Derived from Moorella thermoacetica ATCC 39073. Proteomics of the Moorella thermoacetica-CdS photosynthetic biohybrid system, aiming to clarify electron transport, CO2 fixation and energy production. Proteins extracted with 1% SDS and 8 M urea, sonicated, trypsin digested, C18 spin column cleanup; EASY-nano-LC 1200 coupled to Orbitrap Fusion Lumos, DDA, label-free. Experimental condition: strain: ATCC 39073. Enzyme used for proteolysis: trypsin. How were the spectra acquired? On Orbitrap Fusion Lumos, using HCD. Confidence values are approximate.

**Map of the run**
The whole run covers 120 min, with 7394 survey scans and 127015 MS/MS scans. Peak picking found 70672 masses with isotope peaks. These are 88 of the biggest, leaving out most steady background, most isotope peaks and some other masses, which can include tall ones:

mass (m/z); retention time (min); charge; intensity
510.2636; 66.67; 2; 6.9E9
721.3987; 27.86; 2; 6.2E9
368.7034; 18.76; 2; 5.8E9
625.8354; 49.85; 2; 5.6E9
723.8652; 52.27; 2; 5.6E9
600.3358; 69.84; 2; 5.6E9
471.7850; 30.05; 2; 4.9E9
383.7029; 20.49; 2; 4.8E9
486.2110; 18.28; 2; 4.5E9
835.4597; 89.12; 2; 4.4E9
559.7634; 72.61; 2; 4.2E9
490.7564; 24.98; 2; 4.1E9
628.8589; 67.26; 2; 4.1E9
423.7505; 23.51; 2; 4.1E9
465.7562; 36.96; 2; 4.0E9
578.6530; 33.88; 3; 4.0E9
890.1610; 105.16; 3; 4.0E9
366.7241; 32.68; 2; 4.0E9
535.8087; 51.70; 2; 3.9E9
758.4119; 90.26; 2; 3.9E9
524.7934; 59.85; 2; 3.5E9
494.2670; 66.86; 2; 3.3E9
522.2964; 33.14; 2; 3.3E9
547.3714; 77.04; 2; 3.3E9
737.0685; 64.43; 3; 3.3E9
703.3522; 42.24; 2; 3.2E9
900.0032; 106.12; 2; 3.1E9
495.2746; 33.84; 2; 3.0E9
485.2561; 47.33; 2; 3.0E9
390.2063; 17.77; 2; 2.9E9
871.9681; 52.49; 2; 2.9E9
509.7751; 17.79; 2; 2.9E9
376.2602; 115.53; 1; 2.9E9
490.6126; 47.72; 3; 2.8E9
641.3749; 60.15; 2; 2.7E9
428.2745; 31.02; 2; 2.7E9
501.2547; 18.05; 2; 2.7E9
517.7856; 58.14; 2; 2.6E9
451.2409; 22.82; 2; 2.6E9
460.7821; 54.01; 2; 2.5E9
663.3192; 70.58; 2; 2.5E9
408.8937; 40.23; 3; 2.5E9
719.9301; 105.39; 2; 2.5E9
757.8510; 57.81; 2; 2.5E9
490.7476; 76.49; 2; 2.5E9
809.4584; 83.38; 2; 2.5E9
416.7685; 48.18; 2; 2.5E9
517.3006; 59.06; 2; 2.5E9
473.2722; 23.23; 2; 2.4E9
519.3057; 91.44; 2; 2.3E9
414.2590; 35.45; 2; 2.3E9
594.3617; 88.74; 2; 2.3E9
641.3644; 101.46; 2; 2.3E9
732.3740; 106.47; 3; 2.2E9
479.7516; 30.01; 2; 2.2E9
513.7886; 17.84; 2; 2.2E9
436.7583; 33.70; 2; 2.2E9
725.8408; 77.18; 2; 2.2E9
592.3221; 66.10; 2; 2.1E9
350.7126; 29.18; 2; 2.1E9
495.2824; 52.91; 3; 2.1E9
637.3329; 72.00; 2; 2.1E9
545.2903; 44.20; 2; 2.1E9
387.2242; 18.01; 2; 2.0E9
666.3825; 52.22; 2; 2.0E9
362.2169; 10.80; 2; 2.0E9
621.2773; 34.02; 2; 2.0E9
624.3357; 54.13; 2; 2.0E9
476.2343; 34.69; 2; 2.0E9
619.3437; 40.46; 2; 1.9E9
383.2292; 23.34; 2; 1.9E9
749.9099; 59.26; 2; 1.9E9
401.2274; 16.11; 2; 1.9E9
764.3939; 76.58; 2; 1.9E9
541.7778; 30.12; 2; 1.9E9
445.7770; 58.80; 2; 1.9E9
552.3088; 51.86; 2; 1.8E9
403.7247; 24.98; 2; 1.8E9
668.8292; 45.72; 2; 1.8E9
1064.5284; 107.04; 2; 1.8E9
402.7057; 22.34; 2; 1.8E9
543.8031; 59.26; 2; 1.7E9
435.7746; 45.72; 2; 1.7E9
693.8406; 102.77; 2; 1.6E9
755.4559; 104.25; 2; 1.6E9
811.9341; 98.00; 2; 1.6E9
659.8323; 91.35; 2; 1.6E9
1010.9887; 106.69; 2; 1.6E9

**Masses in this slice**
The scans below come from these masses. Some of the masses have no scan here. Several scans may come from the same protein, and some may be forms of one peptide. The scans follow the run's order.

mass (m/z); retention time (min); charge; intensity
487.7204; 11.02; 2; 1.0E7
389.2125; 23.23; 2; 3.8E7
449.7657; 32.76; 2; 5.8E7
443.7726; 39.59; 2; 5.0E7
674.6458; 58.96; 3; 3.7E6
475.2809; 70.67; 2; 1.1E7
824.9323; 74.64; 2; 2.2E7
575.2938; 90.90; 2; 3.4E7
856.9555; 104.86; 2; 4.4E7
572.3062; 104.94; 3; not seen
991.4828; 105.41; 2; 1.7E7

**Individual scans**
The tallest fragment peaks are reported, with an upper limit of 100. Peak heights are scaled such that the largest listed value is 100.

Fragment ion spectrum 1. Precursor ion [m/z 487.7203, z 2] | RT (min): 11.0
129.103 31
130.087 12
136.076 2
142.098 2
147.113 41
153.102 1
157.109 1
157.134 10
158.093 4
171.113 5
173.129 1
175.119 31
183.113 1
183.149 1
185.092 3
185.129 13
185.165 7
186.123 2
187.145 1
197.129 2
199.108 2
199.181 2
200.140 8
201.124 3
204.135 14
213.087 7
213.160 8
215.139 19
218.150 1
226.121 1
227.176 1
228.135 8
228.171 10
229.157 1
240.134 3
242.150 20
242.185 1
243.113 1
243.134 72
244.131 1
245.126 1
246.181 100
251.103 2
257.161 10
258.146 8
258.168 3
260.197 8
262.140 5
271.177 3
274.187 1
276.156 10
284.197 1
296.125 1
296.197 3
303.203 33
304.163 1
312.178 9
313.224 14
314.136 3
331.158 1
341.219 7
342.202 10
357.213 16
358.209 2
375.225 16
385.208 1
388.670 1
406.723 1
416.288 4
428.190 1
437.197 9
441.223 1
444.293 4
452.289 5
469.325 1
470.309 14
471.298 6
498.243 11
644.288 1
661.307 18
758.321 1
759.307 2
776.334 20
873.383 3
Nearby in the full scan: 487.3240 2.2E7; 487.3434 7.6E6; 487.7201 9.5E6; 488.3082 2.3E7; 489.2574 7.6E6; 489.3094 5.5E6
Candidate: TPDYGEHR, 99%
Annotation: imm. Y (136.08); y1-H2O (157.11); y1-NH3 (158.09); a2 (171.11); y1 (175.12); b2 (199.11); b3-H2O (296.13); y2 (312.18); b3 (314.14); y5²⁺ (331.16); y6²⁺ (388.67); y7-H2O²⁺ (428.19); y7²⁺ (437.20); y3 (441.22); y4 (498.24); y5 (661.31); y6-H2O (758.32); y6-NH3 (759.31); y6 (776.33); y7 (873.38)

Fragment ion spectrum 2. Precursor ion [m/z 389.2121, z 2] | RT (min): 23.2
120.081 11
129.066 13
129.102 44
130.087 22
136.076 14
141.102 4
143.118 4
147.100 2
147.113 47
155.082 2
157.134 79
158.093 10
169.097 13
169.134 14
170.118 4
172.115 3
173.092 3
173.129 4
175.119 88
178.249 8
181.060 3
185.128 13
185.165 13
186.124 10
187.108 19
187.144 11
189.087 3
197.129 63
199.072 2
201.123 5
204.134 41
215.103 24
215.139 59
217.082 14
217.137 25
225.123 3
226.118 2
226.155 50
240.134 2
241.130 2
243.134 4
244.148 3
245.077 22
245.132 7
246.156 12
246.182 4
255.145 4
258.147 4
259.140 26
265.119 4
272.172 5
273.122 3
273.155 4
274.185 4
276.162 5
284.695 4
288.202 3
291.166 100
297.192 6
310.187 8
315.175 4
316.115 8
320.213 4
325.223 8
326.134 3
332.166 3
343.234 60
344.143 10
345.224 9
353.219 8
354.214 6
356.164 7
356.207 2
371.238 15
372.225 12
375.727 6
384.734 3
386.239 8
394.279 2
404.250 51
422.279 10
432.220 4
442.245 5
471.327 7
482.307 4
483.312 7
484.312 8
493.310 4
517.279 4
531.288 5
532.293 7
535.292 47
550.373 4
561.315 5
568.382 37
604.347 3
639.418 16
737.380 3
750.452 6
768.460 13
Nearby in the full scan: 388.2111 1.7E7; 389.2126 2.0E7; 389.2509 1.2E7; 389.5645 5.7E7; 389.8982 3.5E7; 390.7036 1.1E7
Candidate: EIMLSGK, 99%
Annotation: y1-H2O (129.10); y1-NH3 (130.09); y1 (147.11); y2-H2O (186.12); y2-NH3 (187.11); y2 (204.13); a2 (215.14); b2-H2O (225.12); internal LSG-H2O (240.13); b2 (243.13); internal LSG (258.15); y3-H2O (273.16); y3 (291.17); internal MLS (332.17); b3-H2O (356.16); y4-H2O (386.24); y4 (404.25); y5-H2O (517.28); y5 (535.29)
Likely co-fragmented peptide: ALVDEAPKPVK, charge 3, m/z 389.56; its peaks: b2 (185.13); y2 (246.18); y3 (343.23); y4 (471.33); y5 (568.38); y6 (639.42); y7 (768.46)

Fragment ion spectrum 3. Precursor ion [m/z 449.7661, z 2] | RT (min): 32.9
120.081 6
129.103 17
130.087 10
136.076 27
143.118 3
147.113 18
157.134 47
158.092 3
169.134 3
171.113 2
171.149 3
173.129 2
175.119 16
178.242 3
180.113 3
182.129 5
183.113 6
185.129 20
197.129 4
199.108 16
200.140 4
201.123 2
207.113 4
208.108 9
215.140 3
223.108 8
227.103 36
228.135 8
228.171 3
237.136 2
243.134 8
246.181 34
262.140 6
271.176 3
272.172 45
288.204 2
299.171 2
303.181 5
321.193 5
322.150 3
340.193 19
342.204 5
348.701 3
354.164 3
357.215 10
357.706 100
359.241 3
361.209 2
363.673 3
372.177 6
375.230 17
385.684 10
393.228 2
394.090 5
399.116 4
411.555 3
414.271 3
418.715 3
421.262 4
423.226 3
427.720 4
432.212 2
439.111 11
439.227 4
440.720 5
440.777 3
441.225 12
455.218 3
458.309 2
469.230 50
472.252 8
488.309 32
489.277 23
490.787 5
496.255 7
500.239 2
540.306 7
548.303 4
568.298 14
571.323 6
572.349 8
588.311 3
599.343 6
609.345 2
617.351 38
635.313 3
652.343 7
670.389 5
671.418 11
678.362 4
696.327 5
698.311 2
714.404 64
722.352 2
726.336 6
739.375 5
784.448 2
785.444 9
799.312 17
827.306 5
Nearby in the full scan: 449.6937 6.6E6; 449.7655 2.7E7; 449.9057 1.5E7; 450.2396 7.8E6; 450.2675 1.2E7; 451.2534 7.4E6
Candidate: LAPEIEVK, 99%
Annotation: y1-H2O (129.10); y1-NH3 (130.09); y1 (147.11); a2 (157.13); b2 (185.13); y2-H2O (228.17); y2 (246.18); internal IEV (342.20); y6-H2O²⁺ (348.70); internal EIE-H2O (354.16); y3-H2O (357.22); y6²⁺ (357.71); internal EIE (372.18); y7²⁺ (393.23); internal PEIE (469.23); y4 (488.31); internal PEIEV (568.30); y5-H2O (599.34); y5 (617.35); y6 (714.40); y7 (785.44)

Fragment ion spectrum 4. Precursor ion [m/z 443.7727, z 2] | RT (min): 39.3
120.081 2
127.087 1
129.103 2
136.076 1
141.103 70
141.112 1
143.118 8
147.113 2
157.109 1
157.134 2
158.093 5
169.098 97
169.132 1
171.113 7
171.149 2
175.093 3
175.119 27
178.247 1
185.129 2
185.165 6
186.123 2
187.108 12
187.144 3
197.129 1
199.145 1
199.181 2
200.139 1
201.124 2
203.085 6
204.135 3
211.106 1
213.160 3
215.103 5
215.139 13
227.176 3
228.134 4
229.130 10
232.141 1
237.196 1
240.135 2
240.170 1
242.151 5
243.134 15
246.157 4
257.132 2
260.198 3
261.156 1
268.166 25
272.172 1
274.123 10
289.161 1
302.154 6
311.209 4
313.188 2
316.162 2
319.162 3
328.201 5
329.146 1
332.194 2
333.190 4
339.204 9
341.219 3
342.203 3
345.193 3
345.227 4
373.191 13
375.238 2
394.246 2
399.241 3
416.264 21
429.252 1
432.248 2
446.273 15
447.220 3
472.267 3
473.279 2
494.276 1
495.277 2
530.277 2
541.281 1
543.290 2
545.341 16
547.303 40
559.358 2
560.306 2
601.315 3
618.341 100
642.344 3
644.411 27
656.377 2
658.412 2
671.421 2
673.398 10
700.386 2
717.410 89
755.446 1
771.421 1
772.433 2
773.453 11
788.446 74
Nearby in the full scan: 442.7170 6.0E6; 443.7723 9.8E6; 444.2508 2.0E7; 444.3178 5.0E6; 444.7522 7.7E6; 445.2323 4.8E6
Candidate: IEVVLTGR, 99%
Annotation: y1-H2O (157.11); y1-NH3 (158.09); y1 (175.12); a2 (215.14); y2 (232.14); b2 (243.13); y3-NH3 (316.16); y3 (333.19); b3 (342.20); y4 (446.27); y5 (545.34); y6 (644.41); y7-H2O (755.45); y7 (773.45)
Likely co-fragmented peptide: VQILIDGK, charge 2, m/z 443.27; its peaks: y1 (147.11); y2 (204.14); b2 (228.13); y3 (319.16); b3 (341.22); y4 (432.25); y6 (658.41)

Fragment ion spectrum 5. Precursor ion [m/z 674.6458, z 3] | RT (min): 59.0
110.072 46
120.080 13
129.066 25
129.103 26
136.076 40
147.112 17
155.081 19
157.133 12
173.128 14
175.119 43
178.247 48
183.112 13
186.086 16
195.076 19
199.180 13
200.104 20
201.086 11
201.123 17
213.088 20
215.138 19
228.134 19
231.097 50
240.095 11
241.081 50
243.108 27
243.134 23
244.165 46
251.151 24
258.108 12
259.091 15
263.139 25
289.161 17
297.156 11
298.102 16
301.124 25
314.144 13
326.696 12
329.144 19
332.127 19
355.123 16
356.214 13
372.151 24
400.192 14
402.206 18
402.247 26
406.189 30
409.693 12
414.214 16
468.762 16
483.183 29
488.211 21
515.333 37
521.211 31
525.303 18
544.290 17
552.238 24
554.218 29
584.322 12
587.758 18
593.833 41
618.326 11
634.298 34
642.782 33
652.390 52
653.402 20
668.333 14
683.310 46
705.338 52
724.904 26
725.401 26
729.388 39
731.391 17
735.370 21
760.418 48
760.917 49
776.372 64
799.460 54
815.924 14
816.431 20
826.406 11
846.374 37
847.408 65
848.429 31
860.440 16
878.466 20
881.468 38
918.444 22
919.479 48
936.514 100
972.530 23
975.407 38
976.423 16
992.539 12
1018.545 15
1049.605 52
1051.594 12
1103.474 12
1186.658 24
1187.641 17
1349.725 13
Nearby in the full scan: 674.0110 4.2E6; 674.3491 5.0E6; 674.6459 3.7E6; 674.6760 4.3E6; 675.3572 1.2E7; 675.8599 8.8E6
Candidate: GGARPEDYEQAAAALDC(+57.02)AR as its M+1 isotope, 99%
Annotation: imm. Y (136.08); y1 (175.12); b3 (186.09); internal EQA (329.14); y3 (406.19); b9²⁺ (488.21); y4 (521.21); b10²⁺ (552.24); b11²⁺ (587.76); y5 (634.30); b7 (683.31); y6 (705.34); y7 (776.37); b8 (846.37); y8 (847.41); y9 (918.44); b9 (975.41); b10 (1103.47)

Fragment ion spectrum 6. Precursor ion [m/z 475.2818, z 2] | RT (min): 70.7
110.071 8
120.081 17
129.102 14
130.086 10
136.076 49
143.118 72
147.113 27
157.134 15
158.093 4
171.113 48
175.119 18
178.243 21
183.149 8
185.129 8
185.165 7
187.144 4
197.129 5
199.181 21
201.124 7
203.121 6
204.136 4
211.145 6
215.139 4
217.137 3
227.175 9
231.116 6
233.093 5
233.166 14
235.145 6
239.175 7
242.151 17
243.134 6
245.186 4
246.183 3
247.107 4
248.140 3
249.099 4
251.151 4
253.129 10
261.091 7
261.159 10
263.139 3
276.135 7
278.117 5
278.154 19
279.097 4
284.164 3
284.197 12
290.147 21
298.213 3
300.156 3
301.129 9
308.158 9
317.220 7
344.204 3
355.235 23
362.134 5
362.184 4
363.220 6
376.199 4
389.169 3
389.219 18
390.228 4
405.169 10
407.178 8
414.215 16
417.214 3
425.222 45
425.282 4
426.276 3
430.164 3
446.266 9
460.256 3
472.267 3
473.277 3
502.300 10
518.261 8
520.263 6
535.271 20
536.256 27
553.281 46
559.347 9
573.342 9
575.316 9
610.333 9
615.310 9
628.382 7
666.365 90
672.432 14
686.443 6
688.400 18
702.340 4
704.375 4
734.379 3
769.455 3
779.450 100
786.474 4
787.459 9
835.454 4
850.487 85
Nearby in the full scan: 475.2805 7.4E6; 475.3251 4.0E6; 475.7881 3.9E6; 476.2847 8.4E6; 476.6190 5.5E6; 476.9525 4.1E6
Candidate: VAIIQFMK, 99%
Annotation: imm. F (120.08); y1-H2O (129.10); y1-NH3 (130.09); a2 (143.12); y1 (147.11); internal AI-CO (157.13); b2 (171.11); internal AI (185.13); internal II-CO (199.18); internal II (227.18); internal IQ (242.15); internal QF-CO (248.14); internal QF (276.14); y2 (278.15); b3 (284.20); internal AII (298.21); internal IIQ (355.24); internal IQF (389.22); y6²⁺ (390.23); internal QFM (407.18); y3 (425.22); internal IIQF (502.30); internal IQFM (520.26); y4-H2O (535.27); y4-NH3 (536.26); y4 (553.28); y5 (666.37); y6 (779.45); y7 (850.49)
Likely co-fragmented peptide: YHLPVLSPLDDR, charge 3, m/z 475.59; its peaks: y1 (175.12); y2 (290.15); b2 (301.13); b3 (414.22); y4 (518.26); b5 (610.33); y5 (615.31); y6 (702.34)

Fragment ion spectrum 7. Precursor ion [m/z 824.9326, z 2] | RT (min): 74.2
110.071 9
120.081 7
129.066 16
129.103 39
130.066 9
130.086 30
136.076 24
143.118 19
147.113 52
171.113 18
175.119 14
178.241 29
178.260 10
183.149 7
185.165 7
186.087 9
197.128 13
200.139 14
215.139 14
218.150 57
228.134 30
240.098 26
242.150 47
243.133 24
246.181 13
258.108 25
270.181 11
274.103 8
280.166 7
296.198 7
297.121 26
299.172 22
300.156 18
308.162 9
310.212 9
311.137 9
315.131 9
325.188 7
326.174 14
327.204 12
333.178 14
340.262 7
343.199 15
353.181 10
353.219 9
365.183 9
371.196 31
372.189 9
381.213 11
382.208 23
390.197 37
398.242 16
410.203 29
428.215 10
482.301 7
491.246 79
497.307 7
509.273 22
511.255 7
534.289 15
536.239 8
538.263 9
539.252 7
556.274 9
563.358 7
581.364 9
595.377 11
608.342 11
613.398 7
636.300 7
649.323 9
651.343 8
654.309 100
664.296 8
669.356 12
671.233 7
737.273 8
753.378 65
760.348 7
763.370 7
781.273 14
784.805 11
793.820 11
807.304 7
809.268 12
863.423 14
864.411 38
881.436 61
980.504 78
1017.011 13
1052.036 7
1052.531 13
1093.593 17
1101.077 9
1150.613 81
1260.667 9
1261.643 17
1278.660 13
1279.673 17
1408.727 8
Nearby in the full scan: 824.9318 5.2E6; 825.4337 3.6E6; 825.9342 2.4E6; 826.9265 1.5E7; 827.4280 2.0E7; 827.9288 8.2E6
Candidate: AGLEQGLVQVYTGDAK, 99%
Annotation: b2 (129.07); y1-H2O (129.10); y1-NH3 (130.09); imm. Y (136.08); internal GL-CO (143.12); y1 (147.11); internal GL (171.11); internal QG (186.09); y2-H2O (200.14); internal LE-CO (215.14); y2 (218.15); internal VQ (228.13); internal EQ-H2O (240.10); b3 (242.15); internal LE (243.13); internal EQ (258.11); internal GLV (270.18); internal TGD (274.10); internal EQG-H2O (297.12); internal QGL (299.17); internal GLE (300.16); internal EQG (315.13); internal VQV (327.20); y3 (333.18); a4 (343.20); b4-H2O (353.18); b4 (371.20); y4-H2O (372.19); y4 (390.20); internal QGLV (398.24); internal GLEQ (428.22); y5 (491.25); b6-H2O (538.26); b6-NH3 (539.25); b6 (556.27); y6-H2O (636.30); b7-H2O (651.34); y6 (654.31); b7 (669.36); y7 (753.38); y8-H2O (863.42); y8-NH3 (864.41); y8 (881.44); y9 (980.50); y10 (1093.59); y11 (1150.61); y12-H2O (1260.67); y12-NH3 (1261.64); y12 (1278.66); y12 iso1 (1279.67)

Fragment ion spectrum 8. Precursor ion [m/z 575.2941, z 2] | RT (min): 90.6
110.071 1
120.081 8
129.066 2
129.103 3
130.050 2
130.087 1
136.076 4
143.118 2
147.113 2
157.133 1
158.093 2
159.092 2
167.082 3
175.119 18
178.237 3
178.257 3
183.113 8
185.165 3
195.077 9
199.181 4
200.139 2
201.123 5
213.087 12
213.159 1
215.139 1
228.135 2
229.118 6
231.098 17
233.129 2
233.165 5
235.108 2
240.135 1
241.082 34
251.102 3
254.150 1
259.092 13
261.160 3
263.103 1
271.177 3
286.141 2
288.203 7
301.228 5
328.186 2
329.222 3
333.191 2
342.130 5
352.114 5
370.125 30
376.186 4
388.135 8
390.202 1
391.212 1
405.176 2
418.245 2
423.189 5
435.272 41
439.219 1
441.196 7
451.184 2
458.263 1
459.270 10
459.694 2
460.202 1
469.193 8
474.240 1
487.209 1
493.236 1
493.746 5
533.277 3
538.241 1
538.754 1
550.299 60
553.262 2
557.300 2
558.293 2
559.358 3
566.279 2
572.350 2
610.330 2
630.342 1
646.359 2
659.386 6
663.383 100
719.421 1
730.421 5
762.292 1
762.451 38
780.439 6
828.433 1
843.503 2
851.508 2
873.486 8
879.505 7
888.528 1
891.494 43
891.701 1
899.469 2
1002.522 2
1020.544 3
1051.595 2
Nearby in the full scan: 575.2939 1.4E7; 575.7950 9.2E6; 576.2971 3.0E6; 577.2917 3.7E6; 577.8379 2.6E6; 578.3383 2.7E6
Candidate: EEEVLDFLR, 99%
Annotation: imm. F (120.08); y1-NH3 (158.09); y1 (175.12); internal VL-CO (185.17); internal EV-CO (201.12); internal VL (213.16); internal EV (229.12); a2 (231.10); internal FL-CO (233.17); internal DF-CO (235.11); b2-H2O (241.08); b2 (259.09); internal FL (261.16); internal DF (263.10); y2-NH3 (271.18); y2 (288.20); internal VLD (328.19); b3-H2O (370.13); internal LDF (376.19); b3 (388.14); y3-NH3 (418.25); y3 (435.27); b4-H2O (469.19); b4 (487.21); y4-NH3 (533.28); y4 (550.30); y5-NH3 (646.36); y5 (663.38); y6 (762.45); y7-H2O (873.49); y7 (891.49); y8-H2O (1002.52); y8 (1020.54)
Likely co-fragmented peptide: LRPQDLGVLASLGINR, charge 3, m/z 574.67; its peaks: y4 (459.27); y5 (572.35); b5 (610.33); y6 (659.39); y7 (730.42); b7 (780.44); y8 (843.50); b8 (879.51)

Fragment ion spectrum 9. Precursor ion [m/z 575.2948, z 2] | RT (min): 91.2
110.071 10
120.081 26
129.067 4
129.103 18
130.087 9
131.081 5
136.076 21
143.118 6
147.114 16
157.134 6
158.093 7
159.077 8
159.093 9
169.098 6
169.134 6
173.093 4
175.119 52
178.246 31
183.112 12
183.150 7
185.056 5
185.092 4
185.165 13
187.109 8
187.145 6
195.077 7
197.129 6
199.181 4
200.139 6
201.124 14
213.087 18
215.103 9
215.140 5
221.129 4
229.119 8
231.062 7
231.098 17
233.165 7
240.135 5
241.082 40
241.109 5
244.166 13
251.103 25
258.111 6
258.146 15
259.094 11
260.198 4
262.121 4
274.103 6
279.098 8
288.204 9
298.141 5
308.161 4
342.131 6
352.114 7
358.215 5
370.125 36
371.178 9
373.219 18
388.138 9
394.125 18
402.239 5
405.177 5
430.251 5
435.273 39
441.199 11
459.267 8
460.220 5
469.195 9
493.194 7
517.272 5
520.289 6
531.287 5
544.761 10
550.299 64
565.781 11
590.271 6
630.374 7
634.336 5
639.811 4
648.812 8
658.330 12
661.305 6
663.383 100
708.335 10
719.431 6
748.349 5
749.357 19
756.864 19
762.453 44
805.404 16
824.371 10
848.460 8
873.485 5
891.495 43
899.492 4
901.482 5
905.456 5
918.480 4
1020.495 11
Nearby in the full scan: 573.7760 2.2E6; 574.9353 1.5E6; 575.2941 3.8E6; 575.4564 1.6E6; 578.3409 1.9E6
Same precursor as scan 8. Recurring here: scan 8's b3, y1, y2, y3, y4, y5, y6 and y7.
Candidate: EEEVLDFLR, 99%
Annotation: imm. F (120.08); y1-NH3 (158.09); y1 (175.12); internal EV-CO (201.12); internal EV (229.12); a2 (231.10); b2-H2O (241.08); b2 (259.09); y2 (288.20); b3-H2O (370.13); y6-NH3²⁺ (373.22); b3 (388.14); y3 (435.27); b4-H2O (469.20); y4 (550.30); y5 (663.38); y6 (762.45); y7-H2O (873.49); y7 (891.50)

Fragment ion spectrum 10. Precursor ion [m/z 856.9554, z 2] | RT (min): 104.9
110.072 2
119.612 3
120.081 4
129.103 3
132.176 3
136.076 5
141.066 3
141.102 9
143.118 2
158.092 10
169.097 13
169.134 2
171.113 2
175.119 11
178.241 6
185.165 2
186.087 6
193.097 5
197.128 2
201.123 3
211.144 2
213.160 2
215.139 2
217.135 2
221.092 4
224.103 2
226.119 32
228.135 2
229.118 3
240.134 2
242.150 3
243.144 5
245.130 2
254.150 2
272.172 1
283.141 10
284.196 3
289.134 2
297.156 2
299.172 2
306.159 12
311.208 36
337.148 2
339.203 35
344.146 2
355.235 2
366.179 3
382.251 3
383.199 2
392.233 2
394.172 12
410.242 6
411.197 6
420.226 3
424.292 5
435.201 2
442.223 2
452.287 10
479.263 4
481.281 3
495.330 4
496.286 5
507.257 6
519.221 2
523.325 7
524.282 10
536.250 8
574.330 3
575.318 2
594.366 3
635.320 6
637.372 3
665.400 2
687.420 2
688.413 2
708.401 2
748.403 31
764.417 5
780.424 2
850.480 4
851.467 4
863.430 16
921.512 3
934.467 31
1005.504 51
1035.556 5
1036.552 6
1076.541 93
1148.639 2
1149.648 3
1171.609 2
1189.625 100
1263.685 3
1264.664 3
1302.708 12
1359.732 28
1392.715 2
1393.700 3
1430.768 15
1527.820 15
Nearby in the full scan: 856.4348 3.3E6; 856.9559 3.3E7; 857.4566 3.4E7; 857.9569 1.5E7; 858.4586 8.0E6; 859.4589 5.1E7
Candidate: NAPAGIIAAADLVTEMR, 99%
Annotation: internal AP-CO (141.10); internal GI-CO (143.12); a2 (158.09); internal AP (169.10); internal GI (171.11); y1 (175.12); internal LV-CO (185.17); b2 (186.09); internal VT (201.12); internal LV (213.16); internal PAG (226.12); internal DL (229.12); internal APA (240.13); internal AGI (242.15); b3 (283.14); internal GII (284.20); y2-NH3 (289.13); internal APAG (297.16); y2 (306.16); b4-NH3 (337.15); internal PAGI (339.20); internal AGII (355.24); b5-NH3 (394.17); b5 (411.20); y3 (435.20); internal PAGII (452.29); a6 (496.29); b6-NH3 (507.26); y4-NH3 (519.22); internal PAGIIA (523.33); b6 (524.28); y4 (536.25); y5 (635.32); b7 (637.37); b8 (708.40); y6 (748.40); y15²⁺ (764.42); b10 (850.48); y7 (863.43); y8 (934.47); y9 (1005.50); y10 (1076.54); y11-H2O (1171.61); y11 (1189.63); y12 (1302.71); y13 (1359.73); y14 (1430.77); y15 (1527.82)
Likely co-fragmented peptide: GYVEDLNAYLGQTLR, charge 2, m/z 856.44; its peaks: b2 (221.09); y5 (574.33); y6 (687.42); y8 (921.51); y9 (1035.56); y10 (1148.64); y12 (1392.72)

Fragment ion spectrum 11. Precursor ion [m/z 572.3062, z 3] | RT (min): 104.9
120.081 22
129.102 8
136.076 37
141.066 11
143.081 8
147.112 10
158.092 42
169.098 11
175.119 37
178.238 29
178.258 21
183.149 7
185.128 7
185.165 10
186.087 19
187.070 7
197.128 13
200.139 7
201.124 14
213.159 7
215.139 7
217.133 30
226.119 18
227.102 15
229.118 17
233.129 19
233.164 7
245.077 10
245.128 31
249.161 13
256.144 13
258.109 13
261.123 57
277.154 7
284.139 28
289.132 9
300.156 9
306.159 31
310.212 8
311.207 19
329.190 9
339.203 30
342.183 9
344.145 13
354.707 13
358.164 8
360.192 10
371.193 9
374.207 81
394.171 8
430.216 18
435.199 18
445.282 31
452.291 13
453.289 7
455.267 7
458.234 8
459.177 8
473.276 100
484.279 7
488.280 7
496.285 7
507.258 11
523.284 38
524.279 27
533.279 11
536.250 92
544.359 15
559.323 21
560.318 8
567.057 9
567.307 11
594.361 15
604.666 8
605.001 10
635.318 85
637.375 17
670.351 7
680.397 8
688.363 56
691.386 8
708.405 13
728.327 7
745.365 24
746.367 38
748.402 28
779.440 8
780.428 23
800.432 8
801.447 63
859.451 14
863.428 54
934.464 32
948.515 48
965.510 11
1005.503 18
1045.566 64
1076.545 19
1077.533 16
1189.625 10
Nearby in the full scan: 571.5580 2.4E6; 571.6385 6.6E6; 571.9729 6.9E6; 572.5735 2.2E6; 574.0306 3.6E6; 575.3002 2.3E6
Candidate: NAPAGIIAAADLVTEMR as its M+2 isotope, 99%
Annotation: a2 (158.09); y1 (175.12); b2 (186.09); internal PAG (226.12); internal AAD (258.11); y2-NH3 (289.13); internal ADL (300.16); y2 (306.16); internal PAGI (339.20); internal AADL (371.19); b5-NH3 (394.17); y3 (435.20); a6 (496.29); b6-NH3 (507.26); b6 (524.28); y4 (536.25); y5 (635.32); b8 (708.41); y6 (748.40); b9 (779.44); y7 (863.43); y8 (934.46); b11 (965.51); y9 (1005.50); y10 (1076.55); y11 (1189.63)

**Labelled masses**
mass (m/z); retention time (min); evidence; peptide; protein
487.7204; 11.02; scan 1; TPDYGEHR; Cob(I)yrinic acid a,c-diamide adenosyltransferase (Q2RIS5)
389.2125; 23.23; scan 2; EIMLSGK; Cob(I)yrinic acid a,c-diamide adenosyltransferase (Q2RIS5)
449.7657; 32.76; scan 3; LAPEIEVK; Cob(I)yrinic acid a,c-diamide adenosyltransferase (Q2RIS5)
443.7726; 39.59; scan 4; IEVVLTGR; Cob(I)yrinic acid a,c-diamide adenosyltransferase (Q2RIS5)
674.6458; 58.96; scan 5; GGARPEDYEQAAAALDC(+57.02)AR as its M+1 isotope; Cob(I)yrinic acid a,c-diamide adenosyltransferase (Q2RIS5)
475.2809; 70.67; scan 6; VAIIQFMK; Cob(I)yrinic acid a,c-diamide adenosyltransferase (Q2RIS5)
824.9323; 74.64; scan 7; AGLEQGLVQVYTGDAK; Cob(I)yrinic acid a,c-diamide adenosyltransferase (Q2RIS5)
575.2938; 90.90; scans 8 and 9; EEEVLDFLR; Cob(I)yrinic acid a,c-diamide adenosyltransferase (Q2RIS5)
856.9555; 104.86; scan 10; NAPAGIIAAADLVTEMR; Cob(I)yrinic acid a,c-diamide adenosyltransferase (Q2RIS5)
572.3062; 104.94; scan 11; NAPAGIIAAADLVTEMR as its M+2 isotope; Cob(I)yrinic acid a,c-diamide adenosyltransferase (Q2RIS5)
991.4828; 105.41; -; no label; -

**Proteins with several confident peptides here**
- Scans 1, 2, 3, 4, 5, 6, 7, 8, 9, 10 and 11: 9 peptides of Cob(I)yrinic acid a,c-diamide adenosyltransferase (Moth_1351, Q2RIS5). These scans cover residues 2-17, 37-52, 57-64, 75-100, 120-128 and 134-158 of its 176 residues.